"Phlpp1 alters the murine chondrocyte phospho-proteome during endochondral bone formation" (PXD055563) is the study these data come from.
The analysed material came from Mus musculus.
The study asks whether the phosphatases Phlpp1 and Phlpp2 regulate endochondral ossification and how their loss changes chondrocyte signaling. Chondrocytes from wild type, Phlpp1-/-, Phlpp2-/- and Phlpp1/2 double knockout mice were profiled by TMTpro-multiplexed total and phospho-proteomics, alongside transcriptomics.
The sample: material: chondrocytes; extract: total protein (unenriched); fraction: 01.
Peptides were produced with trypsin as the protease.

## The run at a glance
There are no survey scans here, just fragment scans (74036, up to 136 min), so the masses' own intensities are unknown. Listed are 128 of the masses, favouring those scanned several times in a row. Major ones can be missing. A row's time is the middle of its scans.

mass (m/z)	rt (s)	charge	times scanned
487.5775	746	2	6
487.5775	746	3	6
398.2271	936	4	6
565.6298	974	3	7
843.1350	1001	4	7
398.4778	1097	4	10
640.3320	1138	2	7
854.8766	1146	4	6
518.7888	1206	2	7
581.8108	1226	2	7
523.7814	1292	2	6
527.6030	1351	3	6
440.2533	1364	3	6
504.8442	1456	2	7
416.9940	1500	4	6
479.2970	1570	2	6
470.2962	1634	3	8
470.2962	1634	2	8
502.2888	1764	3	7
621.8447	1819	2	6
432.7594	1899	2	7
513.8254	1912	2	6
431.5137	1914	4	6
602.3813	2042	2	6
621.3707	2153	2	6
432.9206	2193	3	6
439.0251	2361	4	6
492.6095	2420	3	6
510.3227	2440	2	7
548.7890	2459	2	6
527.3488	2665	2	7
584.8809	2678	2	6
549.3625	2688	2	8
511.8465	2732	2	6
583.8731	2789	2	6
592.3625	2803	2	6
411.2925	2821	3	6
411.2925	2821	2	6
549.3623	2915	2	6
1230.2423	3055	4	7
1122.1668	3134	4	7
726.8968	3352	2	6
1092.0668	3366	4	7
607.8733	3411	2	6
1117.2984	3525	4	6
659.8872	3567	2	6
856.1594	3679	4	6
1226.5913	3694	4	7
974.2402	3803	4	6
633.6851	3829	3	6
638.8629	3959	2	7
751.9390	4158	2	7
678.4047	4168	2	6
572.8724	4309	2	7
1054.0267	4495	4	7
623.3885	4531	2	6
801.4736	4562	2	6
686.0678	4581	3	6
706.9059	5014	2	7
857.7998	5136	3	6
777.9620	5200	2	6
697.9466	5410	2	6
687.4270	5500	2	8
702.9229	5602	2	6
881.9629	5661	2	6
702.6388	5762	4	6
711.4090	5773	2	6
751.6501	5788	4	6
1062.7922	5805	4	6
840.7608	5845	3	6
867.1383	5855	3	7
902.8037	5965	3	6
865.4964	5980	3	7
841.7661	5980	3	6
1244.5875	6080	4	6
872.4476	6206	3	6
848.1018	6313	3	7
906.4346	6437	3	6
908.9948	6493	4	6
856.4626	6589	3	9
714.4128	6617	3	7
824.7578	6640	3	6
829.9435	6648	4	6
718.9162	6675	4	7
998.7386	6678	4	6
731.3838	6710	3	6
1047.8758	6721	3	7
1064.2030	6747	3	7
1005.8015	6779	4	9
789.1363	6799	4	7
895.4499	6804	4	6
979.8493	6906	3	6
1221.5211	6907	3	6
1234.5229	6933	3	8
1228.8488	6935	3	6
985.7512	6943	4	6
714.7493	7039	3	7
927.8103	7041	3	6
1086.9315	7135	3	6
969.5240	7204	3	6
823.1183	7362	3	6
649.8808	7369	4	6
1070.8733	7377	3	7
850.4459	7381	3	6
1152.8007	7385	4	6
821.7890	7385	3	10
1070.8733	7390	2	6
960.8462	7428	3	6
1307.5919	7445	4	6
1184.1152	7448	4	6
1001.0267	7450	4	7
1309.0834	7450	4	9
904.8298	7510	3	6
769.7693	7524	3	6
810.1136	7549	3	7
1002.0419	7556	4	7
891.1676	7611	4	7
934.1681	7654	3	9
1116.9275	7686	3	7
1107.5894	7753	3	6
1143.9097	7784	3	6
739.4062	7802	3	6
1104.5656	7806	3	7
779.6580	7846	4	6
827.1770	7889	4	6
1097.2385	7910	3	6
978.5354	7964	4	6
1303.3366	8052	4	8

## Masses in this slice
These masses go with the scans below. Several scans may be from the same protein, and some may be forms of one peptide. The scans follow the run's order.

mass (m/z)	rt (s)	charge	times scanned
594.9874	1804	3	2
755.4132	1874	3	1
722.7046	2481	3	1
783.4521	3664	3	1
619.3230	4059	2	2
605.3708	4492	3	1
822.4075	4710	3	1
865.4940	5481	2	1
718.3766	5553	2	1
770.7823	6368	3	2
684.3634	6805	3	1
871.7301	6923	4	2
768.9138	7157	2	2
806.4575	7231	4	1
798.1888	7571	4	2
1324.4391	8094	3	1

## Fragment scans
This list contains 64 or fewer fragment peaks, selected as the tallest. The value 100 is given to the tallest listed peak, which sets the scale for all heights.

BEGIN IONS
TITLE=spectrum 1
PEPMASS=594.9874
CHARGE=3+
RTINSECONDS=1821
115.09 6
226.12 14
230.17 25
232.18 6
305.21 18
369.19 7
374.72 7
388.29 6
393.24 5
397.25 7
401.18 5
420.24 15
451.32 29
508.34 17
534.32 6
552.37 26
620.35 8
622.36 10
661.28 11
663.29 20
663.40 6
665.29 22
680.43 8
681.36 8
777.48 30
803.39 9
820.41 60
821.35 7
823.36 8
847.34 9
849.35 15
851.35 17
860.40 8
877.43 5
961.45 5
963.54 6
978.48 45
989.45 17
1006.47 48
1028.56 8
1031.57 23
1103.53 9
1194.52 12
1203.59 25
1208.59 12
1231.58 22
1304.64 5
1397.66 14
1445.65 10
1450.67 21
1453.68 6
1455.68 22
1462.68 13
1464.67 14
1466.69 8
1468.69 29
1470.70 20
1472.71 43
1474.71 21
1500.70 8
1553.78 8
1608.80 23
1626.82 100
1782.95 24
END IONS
Ions assigned:
m/z 451.32: y1 +K(+304.21)
m/z 552.37: y2 +T
m/z 680.43: y3 +Q
m/z 777.48: y4 +P
m/z 963.54: y6 +GE
m/z 420.24: b1 +(+304.21)-D
m/z 820.41: b4 +RED
m/z 877.43: b5 +G
m/z 1006.47: b6 +E
m/z 1103.53: b7 +P
m/z 1231.58: b8 +Q
m/z 663.40: y3-NH3
m/z 803.39: b4-NH3
m/z 860.40: b5-NH3
m/z 989.45: b6-NH3
m/z 978.48: a6
m/z 1203.59: a8
m/z 1782.95: parent
m/z 401.18: internal RED
m/z 305.21: cleaved tag
Assignment: (+304.21)-DREDGEPQTK(+304.21) (near certain)

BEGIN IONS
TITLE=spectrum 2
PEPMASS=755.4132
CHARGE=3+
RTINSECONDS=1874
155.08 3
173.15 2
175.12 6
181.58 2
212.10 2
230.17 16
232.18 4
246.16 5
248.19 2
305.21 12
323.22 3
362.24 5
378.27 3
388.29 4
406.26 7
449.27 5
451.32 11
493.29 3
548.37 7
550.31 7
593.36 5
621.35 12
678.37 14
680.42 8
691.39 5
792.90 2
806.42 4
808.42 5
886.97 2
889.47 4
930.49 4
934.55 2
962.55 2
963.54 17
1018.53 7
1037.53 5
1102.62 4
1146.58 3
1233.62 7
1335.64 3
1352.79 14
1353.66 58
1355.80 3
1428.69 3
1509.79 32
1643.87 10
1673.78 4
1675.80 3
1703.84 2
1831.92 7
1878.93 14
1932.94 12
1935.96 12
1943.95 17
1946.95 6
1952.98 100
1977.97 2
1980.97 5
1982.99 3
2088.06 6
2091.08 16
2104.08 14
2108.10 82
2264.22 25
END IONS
Ions assigned:
m/z 451.32: y1 +K(+304.21)
m/z 680.42: y3 +TQ
m/z 963.54: y6 +PGE
m/z 1643.87: y12
m/z 406.26: b1 +(+304.21)-T
m/z 493.29: b2 +S
m/z 550.31: b3 +G
m/z 621.35: b4 +A
m/z 678.37: b5 +G
m/z 889.47: b7 +PN
m/z 792.90: b13 2+
m/z 1102.62: y7-NH3
m/z 378.27: a1
m/z 593.36: a4
m/z 2264.22: parent
m/z 305.21: cleaved tag
Assignment: (+304.21)-TSGAGPNQQRPGETQK(+304.21) (near certain)

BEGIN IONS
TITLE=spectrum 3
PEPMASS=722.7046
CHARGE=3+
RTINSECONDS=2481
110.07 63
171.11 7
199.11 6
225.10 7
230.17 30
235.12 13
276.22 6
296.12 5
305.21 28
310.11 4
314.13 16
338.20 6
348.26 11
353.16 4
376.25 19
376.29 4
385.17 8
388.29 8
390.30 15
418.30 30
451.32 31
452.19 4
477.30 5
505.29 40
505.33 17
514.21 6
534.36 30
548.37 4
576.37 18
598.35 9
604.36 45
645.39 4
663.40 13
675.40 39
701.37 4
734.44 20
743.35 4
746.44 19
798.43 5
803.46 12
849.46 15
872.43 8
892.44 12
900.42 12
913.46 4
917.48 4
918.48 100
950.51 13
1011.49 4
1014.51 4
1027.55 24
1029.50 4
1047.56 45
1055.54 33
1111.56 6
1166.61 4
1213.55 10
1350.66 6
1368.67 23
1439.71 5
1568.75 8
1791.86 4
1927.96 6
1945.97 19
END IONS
Ions assigned:
m/z 451.32: y1 +K(+304.21)
m/z 598.35: y2 +M(+15.99)
m/z 798.43: y4 +AE
m/z 913.46: y5 +D
m/z 1014.51: y6 +T
m/z 1111.56: y7 +P
m/z 376.25: b1 +(+304.21)-A
m/z 505.29: b2 +E
m/z 604.36: b3 +V
m/z 675.40: b4 +A
m/z 746.44: b5 +A
m/z 803.46: b6 +G
m/z 918.48: b7 +D
m/z 1055.54: b8 +H
m/z 1368.67: b11 +PTD
m/z 1439.71: b12 +A
m/z 1568.75: b13 +E
m/z 534.36: y2-CH4SO
m/z 663.40: y3-CH4SO
m/z 734.44: y4-CH4SO
m/z 849.46: y5-CH4SO
m/z 950.51: y6-CH4SO
m/z 1047.56: y7-CH4SO
m/z 1350.66: b11-H2O
m/z 348.26: a1
m/z 477.30: a2
m/z 576.37: a3
m/z 1027.55: a8
m/z 701.37: parent-CH4SO 3+
m/z 171.11: internal VA
m/z 199.11: internal PT
m/z 235.12: internal HP
m/z 296.12: internal PTD-H2O
m/z 310.11: internal GDH
m/z 314.13: internal PTD
m/z 385.17: internal PTDA
m/z 514.21: internal PTDAE
m/z 110.07: imm. H
m/z 305.21: cleaved tag
Assignment: (+304.21)-AEVAAGDHPTDAEM(+15.99)K(+304.21) (near certain)

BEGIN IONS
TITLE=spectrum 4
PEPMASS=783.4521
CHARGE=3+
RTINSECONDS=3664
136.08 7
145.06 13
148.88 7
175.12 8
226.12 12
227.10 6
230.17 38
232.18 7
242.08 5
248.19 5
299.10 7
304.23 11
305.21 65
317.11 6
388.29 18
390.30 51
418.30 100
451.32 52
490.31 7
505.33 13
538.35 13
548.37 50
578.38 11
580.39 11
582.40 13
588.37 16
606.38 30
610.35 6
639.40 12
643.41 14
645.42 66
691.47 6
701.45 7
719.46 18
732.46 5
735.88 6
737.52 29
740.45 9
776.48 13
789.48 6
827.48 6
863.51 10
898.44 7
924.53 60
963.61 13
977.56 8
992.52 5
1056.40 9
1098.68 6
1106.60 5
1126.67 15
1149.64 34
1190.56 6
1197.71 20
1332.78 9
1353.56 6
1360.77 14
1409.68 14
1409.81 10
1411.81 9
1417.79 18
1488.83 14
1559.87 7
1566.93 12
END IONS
Ions assigned:
m/z 451.32: y1 +K(+304.21)
m/z 548.37: y2 +P
m/z 645.42: y3 +P
m/z 732.46: y4 +S
m/z 789.48: y5 +G
m/z 737.52: b1 +(+304.21)-K(+304.21)
m/z 963.61: b3 +PE
m/z 1126.67: b4 +Y
m/z 1197.71: b5 +A
m/z 1360.77: b6 +Y
m/z 1417.79: b7 +G
m/z 1488.83: b8 +A
m/z 1559.87: b9 +A
m/z 1098.68: a4
m/z 1332.78: a6
m/z 136.08: imm. Y
m/z 305.21: cleaved tag
Assignment: (+304.21)-K(+304.21)PEYAYGAAGSPPK(+304.21) (near certain)

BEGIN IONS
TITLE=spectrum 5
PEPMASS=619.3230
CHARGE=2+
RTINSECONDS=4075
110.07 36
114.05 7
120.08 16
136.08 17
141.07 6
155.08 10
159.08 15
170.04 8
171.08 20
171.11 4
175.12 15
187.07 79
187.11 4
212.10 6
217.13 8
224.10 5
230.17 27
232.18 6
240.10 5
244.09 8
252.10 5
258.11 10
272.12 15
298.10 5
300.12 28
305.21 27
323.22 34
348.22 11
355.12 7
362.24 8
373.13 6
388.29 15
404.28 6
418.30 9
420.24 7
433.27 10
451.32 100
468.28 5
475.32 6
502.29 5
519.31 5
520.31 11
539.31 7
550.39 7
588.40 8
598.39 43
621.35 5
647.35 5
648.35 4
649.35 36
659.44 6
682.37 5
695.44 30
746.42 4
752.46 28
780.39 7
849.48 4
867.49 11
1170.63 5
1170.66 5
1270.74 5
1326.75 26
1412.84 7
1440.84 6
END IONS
Ions assigned:
m/z 451.32: y1 +K(+304.21)
m/z 598.39: y2 +F
m/z 695.44: y3 +P
m/z 752.46: y4 +G
m/z 867.49: y5 +D
m/z 114.05: b1 +(+42.01)-A
m/z 171.08: b2 +G
m/z 300.12: b3 +E
m/z 849.48: y5-H2O
m/z 272.12: a3
m/z 240.10: internal GEA-H2O
m/z 244.09: internal ADG
m/z 258.11: internal GEA
m/z 373.13: internal GEAD
m/z 120.08: imm. F
m/z 305.21: cleaved tag
Assignment: (+42.01)-AGEADGPFK(+304.21) (near certain)

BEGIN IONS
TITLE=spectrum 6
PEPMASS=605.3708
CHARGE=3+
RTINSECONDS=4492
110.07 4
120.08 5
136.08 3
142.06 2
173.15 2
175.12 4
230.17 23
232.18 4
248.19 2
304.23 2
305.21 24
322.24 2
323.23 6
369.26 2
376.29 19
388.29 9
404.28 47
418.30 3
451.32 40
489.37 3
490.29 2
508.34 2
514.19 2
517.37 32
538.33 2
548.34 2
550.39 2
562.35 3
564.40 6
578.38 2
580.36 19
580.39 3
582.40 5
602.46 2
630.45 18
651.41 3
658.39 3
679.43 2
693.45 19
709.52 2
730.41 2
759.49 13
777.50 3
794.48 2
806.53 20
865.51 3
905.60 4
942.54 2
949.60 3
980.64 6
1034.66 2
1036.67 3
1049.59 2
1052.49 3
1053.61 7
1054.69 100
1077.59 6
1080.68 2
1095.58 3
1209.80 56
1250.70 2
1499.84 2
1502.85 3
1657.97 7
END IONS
Ions assigned:
m/z 451.32: y1 +K(+304.21)
m/z 564.40: y2 +L
m/z 679.43: y3 +D
m/z 865.51: y4 +W
m/z 1077.59: y6 +PD
m/z 369.26: b1 2+ +(+304.21)-K(+304.21)
m/z 949.60: b3 +PD
m/z 1250.70: b5 +WD
m/z 709.52: a1
m/z 305.21: cleaved tag
Assignment: (+304.21)-K(+304.21)PDWDLK(+304.21) (very likely)

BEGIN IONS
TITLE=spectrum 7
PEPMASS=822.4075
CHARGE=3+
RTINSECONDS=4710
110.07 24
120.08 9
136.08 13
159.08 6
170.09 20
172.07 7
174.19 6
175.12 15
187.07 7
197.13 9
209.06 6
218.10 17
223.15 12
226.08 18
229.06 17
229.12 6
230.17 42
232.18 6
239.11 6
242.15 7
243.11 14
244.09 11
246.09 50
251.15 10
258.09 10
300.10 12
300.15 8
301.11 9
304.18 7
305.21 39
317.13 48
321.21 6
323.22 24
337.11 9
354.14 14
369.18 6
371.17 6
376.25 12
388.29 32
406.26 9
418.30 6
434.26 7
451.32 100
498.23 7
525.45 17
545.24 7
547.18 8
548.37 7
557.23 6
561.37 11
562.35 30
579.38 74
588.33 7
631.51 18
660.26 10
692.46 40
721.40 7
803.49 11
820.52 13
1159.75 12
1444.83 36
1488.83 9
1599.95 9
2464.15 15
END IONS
Ions assigned:
m/z 451.32: y1 +K(+304.21)
m/z 579.38: y2 +Q
m/z 692.46: y3 +I
m/z 820.52: y4 +Q
m/z 246.09: b2 +NM
m/z 317.13: b3 +A
m/z 545.24: b5 +LD
m/z 561.37: y2-H2O
m/z 562.35: y2-NH3
m/z 803.49: y4-NH3
m/z 229.06: b2-NH3
m/z 300.10: b3-NH3
m/z 218.10: a2
m/z 300.15: internal ALD
m/z 301.11: internal GNE
m/z 371.17: internal QNQ
m/z 305.21: cleaved tag
Assignment: NMALDMGNEIDAQNQQIQK(+304.21) (very likely)

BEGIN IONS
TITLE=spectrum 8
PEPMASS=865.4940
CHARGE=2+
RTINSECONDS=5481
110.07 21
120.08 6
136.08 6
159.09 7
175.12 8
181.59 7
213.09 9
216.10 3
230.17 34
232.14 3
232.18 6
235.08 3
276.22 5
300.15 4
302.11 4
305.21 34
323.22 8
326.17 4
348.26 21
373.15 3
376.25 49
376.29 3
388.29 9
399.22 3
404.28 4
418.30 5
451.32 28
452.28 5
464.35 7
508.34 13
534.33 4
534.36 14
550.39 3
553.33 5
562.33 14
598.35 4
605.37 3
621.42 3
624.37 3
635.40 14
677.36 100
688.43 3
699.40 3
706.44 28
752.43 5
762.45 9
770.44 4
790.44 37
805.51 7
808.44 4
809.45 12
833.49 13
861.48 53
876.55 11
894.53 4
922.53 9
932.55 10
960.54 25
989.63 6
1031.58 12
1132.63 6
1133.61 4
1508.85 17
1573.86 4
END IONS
Ions assigned:
m/z 451.32: y1 +K(+304.21)
m/z 598.35: y2 +M(+15.99)
m/z 699.40: y3 +T
m/z 770.44: y4 +A
m/z 376.25: b1 +(+304.21)-A
m/z 562.33: b2 +W
m/z 677.36: b3 +D
m/z 790.44: b4 +I
m/z 861.48: b5 +A
m/z 960.54: b6 +V
m/z 1031.58: b7 +A
m/z 1132.63: b8 +T
m/z 534.36: y2-CH4SO
m/z 635.40: y3-CH4SO
m/z 706.44: y4-CH4SO
m/z 752.43: y4-H2O
m/z 805.51: y5-CH4SO
m/z 876.55: y6-CH4SO
m/z 922.53: y6-H2O
m/z 989.63: y7-CH4SO
m/z 348.26: a1
m/z 534.33: a2
m/z 762.45: a4
m/z 932.55: a6
m/z 833.49: parent-CH4SO 2+
m/z 300.15: internal DIA
m/z 302.11: internal WD
m/z 399.22: internal DIAV
m/z 159.09: imm. W
m/z 305.21: cleaved tag
Assignment: (+304.21)-AWDIAVATM(+15.99)K(+304.21) (near certain)

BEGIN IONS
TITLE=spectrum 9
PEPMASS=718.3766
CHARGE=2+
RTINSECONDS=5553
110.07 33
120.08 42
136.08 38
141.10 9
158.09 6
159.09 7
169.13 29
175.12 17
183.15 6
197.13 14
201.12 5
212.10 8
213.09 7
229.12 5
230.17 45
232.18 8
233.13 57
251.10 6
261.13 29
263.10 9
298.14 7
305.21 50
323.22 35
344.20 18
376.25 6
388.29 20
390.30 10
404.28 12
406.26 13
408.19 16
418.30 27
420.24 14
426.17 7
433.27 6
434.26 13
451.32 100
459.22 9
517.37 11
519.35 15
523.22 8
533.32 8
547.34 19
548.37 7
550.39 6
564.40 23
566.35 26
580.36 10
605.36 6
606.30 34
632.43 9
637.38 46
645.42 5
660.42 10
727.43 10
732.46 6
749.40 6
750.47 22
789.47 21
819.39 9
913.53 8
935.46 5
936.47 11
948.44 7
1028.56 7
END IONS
Ions assigned:
m/z 451.32: y1 +K(+304.21)
m/z 566.35: y2 +D
m/z 637.38: y3 +A
m/z 750.47: y4 +L
m/z 913.53: y5 +Y
m/z 1028.56: y6 +D
m/z 261.13: b2 +M(+15.99)L
m/z 408.19: b3 +F
m/z 523.22: b4 +D
m/z 732.46: y4-H2O
m/z 197.13: b2-CH4SO
m/z 344.20: b3-CH4SO
m/z 459.22: b4-CH4SO
m/z 233.13: a2
m/z 426.17: internal FDY
m/z 120.08: imm. F
m/z 136.08: imm. Y
m/z 305.21: cleaved tag
Assignment: M(+15.99)LFDYLADK(+304.21) (near certain)

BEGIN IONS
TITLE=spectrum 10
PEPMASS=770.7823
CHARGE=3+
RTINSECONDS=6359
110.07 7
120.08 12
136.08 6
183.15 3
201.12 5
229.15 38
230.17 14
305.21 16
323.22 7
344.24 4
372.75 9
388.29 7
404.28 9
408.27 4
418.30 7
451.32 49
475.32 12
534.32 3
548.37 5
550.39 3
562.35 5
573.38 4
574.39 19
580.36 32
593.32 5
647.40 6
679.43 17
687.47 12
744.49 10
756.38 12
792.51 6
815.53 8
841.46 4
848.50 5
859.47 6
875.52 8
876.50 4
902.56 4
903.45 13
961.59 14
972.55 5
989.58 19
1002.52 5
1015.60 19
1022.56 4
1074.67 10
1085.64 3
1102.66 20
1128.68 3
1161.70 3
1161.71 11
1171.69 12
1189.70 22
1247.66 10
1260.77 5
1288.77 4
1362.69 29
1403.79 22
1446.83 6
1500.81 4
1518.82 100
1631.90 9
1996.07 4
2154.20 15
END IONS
Ions assigned:
m/z 451.32: y1 +K(+304.21)
m/z 580.36: y2 +E
m/z 679.43: y3 +V
m/z 792.51: y4 +L
m/z 1022.56: y6 +DD
m/z 876.50: b4
m/z 989.58: b5 +L
m/z 1102.66: b6 +L
m/z 1189.70: b7 +S
m/z 1288.77: b8 +V
m/z 1403.79: b9 +D
m/z 1518.82: b10 +D
m/z 1631.90: b11 +L
m/z 562.35: y2-H2O
m/z 859.47: b4-NH3
m/z 972.55: b5-NH3
m/z 1085.64: b6-NH3
m/z 1171.69: b7-H2O
m/z 1500.81: b10-H2O
m/z 848.50: a4
m/z 961.59: a5
m/z 1074.67: a6
m/z 1161.70: a7
m/z 1260.77: a8
m/z 201.12: internal LS
m/z 305.21: cleaved tag
Assignment: (+304.21)-RWQTLLSVDDLVEK(+304.21) (near certain)

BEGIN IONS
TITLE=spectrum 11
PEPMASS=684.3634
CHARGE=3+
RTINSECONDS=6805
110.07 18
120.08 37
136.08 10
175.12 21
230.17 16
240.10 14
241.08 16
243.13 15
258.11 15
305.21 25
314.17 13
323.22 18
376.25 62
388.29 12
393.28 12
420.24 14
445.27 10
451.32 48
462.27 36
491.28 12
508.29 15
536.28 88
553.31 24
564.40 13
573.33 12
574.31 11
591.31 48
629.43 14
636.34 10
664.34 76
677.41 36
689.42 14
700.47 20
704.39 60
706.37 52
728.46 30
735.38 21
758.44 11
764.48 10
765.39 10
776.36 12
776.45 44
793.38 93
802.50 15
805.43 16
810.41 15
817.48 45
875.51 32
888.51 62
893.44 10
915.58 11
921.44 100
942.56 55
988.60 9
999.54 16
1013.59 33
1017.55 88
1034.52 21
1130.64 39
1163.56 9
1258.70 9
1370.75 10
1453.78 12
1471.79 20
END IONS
Ions assigned:
m/z 175.12: y1 +R
m/z 462.27: y4 +SSL
m/z 591.31: y5 +E
m/z 704.39: y6 +L
m/z 817.48: y7 +L
m/z 888.51: y8 +A
m/z 1017.55: y9 +E
m/z 1130.64: y10 +I
m/z 1258.70: y11 +Q
m/z 376.25: b1 +(+304.21)-A
m/z 536.28: b2 +C(+57.02)
m/z 664.34: b3 +Q
m/z 793.38: b4 +E
m/z 921.44: b5 +Q
m/z 1034.52: b6 +I
m/z 1163.56: b7 +E
m/z 999.54: y9-H2O
m/z 776.36: b4-NH3
m/z 508.29: a2
m/z 636.34: a3
m/z 765.39: a4
m/z 893.44: a5
m/z 240.10: internal QE-H2O
m/z 243.13: internal IE
m/z 258.11: internal QE
m/z 314.17: internal IEA
m/z 305.21: cleaved tag
Assignment: (+304.21)-AC(+57.02)QEQIEALLESSLR (near certain)

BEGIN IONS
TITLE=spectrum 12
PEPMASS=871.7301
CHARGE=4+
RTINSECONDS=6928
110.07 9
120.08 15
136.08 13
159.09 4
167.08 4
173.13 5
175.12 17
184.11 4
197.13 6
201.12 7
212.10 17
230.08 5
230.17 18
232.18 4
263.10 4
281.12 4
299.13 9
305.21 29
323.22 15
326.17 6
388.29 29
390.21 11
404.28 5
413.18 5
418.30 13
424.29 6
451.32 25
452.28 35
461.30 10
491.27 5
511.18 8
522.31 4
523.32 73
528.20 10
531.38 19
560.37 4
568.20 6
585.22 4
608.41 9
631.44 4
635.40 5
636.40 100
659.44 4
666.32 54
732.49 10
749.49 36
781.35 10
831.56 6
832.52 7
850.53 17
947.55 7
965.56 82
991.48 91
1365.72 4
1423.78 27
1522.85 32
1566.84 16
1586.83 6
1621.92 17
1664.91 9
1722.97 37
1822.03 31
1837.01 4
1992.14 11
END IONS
Ions assigned:
m/z 175.12: y1 +R
m/z 390.21: y3 +TN
m/z 666.32: y5 +FE
m/z 781.35: y6 +D
m/z 991.48: y8 +PI
m/z 1423.78: y9 +K(+304.21)
m/z 1522.85: y10 +V
m/z 1621.92: y11 +V
m/z 1722.97: y12 +T
m/z 1822.03: y13 +V
m/z 1992.14: y15 +GL
m/z 452.28: b1 +(+304.21)-F
m/z 523.32: b2 +A
m/z 636.40: b3 +I
m/z 749.49: b4 +L
m/z 850.53: b5 +T
m/z 965.56: b6 +D
m/z 832.52: b5-H2O
m/z 947.55: b6-H2O
m/z 424.29: a1
m/z 608.41: a3
m/z 173.13: internal VT-CO
m/z 184.11: internal PN-CO
m/z 201.12: internal VT
m/z 212.10: internal PN
m/z 230.08: internal ND
m/z 281.12: internal PNS-H2O
m/z 299.13: internal PNS
m/z 326.17: internal PID
m/z 413.18: internal PNSN
m/z 528.20: internal PNSND
m/z 585.22: internal PNSNDG
m/z 631.44: internal VVK(+304.21)
m/z 732.49: internal TVVK(+304.21)
m/z 120.08: imm. F
m/z 305.21: cleaved tag
Assignment: (+304.21)-FAILTDPNSNDGLVTVVK(+304.21)PIDFETNR (near certain)

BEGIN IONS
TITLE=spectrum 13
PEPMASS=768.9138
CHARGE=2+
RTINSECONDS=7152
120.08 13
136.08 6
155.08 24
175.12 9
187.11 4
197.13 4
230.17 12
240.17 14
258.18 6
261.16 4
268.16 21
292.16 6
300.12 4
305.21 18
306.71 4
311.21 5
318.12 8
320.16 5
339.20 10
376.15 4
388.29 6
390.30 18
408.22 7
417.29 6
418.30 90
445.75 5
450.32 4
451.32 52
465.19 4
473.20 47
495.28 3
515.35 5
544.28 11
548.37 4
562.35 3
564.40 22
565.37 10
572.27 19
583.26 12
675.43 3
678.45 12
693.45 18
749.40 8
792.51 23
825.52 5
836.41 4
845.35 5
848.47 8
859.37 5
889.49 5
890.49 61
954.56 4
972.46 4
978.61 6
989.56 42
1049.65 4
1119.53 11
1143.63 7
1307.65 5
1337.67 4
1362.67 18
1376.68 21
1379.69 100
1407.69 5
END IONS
Ions assigned:
m/z 175.12: y1 +R
m/z 583.26: y4 +TFC(+57.02)
m/z 859.37: y6 +FE
m/z 972.46: y7 +I
m/z 1119.53: y8 +F
m/z 418.30: b1 +(+304.21)-L
m/z 565.37: b2 +F
m/z 678.45: b3 +I
m/z 825.52: b4 +F
m/z 954.56: b5 +E
m/z 318.12: y2-NH3
m/z 465.19: y3-NH3
m/z 390.30: a1
m/z 408.22: internal FIF
m/z 120.08: imm. F
m/z 305.21: cleaved tag
Assignment: (+304.21)-LFIFETFC(+57.02)R (near certain)
Apparently also in the isolation window: (+304.21)-LPPYDVPGIASVVELK(+304.21) [z=3] - y1 451.32, b2 515.35, y2 564.40, y3 693.45, y4 792.51, b5 890.49, y6 978.61, b6 989.56, y7 1049.65, b8 1143.63

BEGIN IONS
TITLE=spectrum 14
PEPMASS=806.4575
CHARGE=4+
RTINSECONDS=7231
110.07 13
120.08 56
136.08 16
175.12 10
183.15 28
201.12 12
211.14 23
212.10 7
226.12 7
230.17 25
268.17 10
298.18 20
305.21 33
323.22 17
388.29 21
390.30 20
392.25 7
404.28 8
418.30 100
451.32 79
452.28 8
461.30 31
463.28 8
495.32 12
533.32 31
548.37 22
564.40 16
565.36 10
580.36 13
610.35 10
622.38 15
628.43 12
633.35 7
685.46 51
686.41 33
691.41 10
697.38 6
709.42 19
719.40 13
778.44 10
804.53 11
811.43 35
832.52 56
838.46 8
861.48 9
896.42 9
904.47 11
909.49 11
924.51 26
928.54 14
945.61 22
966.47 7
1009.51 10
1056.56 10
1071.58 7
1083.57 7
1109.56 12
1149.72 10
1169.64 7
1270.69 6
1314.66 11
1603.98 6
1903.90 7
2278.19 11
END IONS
Ions assigned:
m/z 451.32: y1 +K(+304.21)
m/z 565.36: y2 +N
m/z 622.38: y3 +G
m/z 709.42: y4 +S
m/z 838.46: y5 +E
m/z 909.49: y6 +A
m/z 1056.56: y7 +F
m/z 1169.64: y8 +L
m/z 1270.69: y9 +T
m/z 2278.19: y19
m/z 418.30: b1 +(+304.21)-I
m/z 628.43: b3 +PI
m/z 685.46: b4 +G
m/z 832.52: b5 +F
m/z 945.61: b6 +I
m/z 691.41: y4-H2O
m/z 390.30: a1
m/z 804.53: a5
m/z 183.15: internal PI-CO
m/z 201.12: internal SL
m/z 211.14: internal PI
m/z 268.17: internal PIG
m/z 110.07: imm. H
m/z 120.08: imm. F
m/z 305.21: cleaved tag
Assignment: (+304.21)-IPIGFIPLGQTSSLSHTLFAESGNK(+304.21) (near certain)

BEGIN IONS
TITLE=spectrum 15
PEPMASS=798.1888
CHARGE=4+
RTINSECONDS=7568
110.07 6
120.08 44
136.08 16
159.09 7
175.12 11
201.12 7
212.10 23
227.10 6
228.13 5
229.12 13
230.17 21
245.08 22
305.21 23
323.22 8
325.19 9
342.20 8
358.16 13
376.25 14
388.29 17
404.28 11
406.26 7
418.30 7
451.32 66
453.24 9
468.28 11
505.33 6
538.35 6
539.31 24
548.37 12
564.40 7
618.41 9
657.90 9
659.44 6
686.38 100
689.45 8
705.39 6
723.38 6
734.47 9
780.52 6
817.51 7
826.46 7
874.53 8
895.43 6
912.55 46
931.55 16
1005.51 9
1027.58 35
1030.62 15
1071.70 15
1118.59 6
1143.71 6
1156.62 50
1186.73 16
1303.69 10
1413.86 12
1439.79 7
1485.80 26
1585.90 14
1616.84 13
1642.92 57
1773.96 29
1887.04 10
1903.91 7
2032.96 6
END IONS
Ions assigned:
m/z 451.32: y1 +K(+304.21)
m/z 1071.70: y4 +TSK(+304.21)
m/z 1186.73: y5 +D
m/z 657.90: y6 2+ +Q
m/z 1413.86: y7 +V
m/z 1585.90: y9 +GD
m/z 1642.92: y10 +G
m/z 1773.96: y11 +M
m/z 1887.04: y12 +L
m/z 376.25: b1 +(+304.21)-A
m/z 539.31: b2 +Y
m/z 686.38: b3 +F
m/z 912.55: b5 +IL
m/z 1027.58: b6 +D
m/z 1156.62: b7 +E
m/z 1303.69: b8 +F
m/z 201.12: internal LD-CO
m/z 228.13: internal VQ
m/z 229.12: internal LD
m/z 245.08: internal DE
m/z 342.20: internal ILD
m/z 358.16: internal LDE
m/z 120.08: imm. F
m/z 136.08: imm. Y
m/z 305.21: cleaved tag
Assignment: (+304.21)-AYFILDEFLMGGDVQDTSK(+304.21)K(+304.21) (near certain)

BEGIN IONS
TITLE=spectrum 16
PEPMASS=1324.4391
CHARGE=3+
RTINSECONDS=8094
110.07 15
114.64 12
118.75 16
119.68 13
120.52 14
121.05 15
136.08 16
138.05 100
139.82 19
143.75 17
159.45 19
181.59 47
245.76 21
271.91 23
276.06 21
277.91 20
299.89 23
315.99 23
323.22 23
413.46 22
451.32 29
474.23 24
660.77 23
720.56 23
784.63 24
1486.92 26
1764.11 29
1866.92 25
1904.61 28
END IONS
Ions assigned: no ion series assigned
Assignment: no peptide assigned

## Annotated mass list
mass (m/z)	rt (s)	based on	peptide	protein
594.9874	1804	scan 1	(+304.21)-DREDGEPQTK(+304.21)	Ccdc12
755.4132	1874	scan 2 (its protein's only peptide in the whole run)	(+304.21)-TSGAGPNQQRPGETQK(+304.21)	Rnf25 (rests on one peptide)
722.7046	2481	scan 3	(+304.21)-AEVAAGDHPTDAEM(+15.99)K(+304.21)	Fkbp4
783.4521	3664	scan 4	(+304.21)-K(+304.21)PEYAYGAAGSPPK(+304.21)	Fkbp4
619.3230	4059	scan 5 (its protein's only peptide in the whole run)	(+42.01)-AGEADGPFK(+304.21)	Mpdu1 (rests on one peptide)
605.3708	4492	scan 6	(+304.21)-K(+304.21)PDWDLK(+304.21)	Ccdc12
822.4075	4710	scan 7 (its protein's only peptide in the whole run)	NMALDMGNEIDAQNQQIQK(+304.21)	Snap23 (rests on one peptide)
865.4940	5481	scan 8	(+304.21)-AWDIAVATM(+15.99)K(+304.21)	Fkbp4
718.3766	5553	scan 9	M(+15.99)LFDYLADK(+304.21)	Eif3e
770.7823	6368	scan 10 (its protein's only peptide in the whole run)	(+304.21)-RWQTLLSVDDLVEK(+304.21)	Gns (rests on one peptide)
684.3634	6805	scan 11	(+304.21)-AC(+57.02)QEQIEALLESSLR	Ccnd1
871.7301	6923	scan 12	(+304.21)-FAILTDPNSNDGLVTVVK(+304.21)PIDFETNR	Cdh2
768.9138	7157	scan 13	(+304.21)-LFIFETFC(+57.02)R	Eif3e
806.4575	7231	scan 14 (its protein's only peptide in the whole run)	(+304.21)-IPIGFIPLGQTSSLSHTLFAESGNK(+304.21)	Agk (rests on one peptide)
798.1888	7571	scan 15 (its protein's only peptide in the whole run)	(+304.21)-AYFILDEFLMGGDVQDTSK(+304.21)K(+304.21)	Ap1s1 (rests on one peptide)
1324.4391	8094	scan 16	unassigned	-

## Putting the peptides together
- Scans 1 and 6: 2 peptides of Coiled-coil domain-containing protein 12 (Ccdc12, Q8R344). These scans cover residues 33-42 and 111-117 of its 166 residues.
- Scans 3, 4 and 8: 3 peptides of Peptidyl-prolyl cis-trans isomerase FKBP4 (Fkbp4, P30416). These scans cover residues 89-98, 108-121 and 427-441 of its 458 residues.
- Scans 9 and 13: 2 peptides of Eukaryotic translation initiation factor 3 subunit E (Eif3e, P60229). These scans cover residues 112-120 and 338-346 of its 445 residues.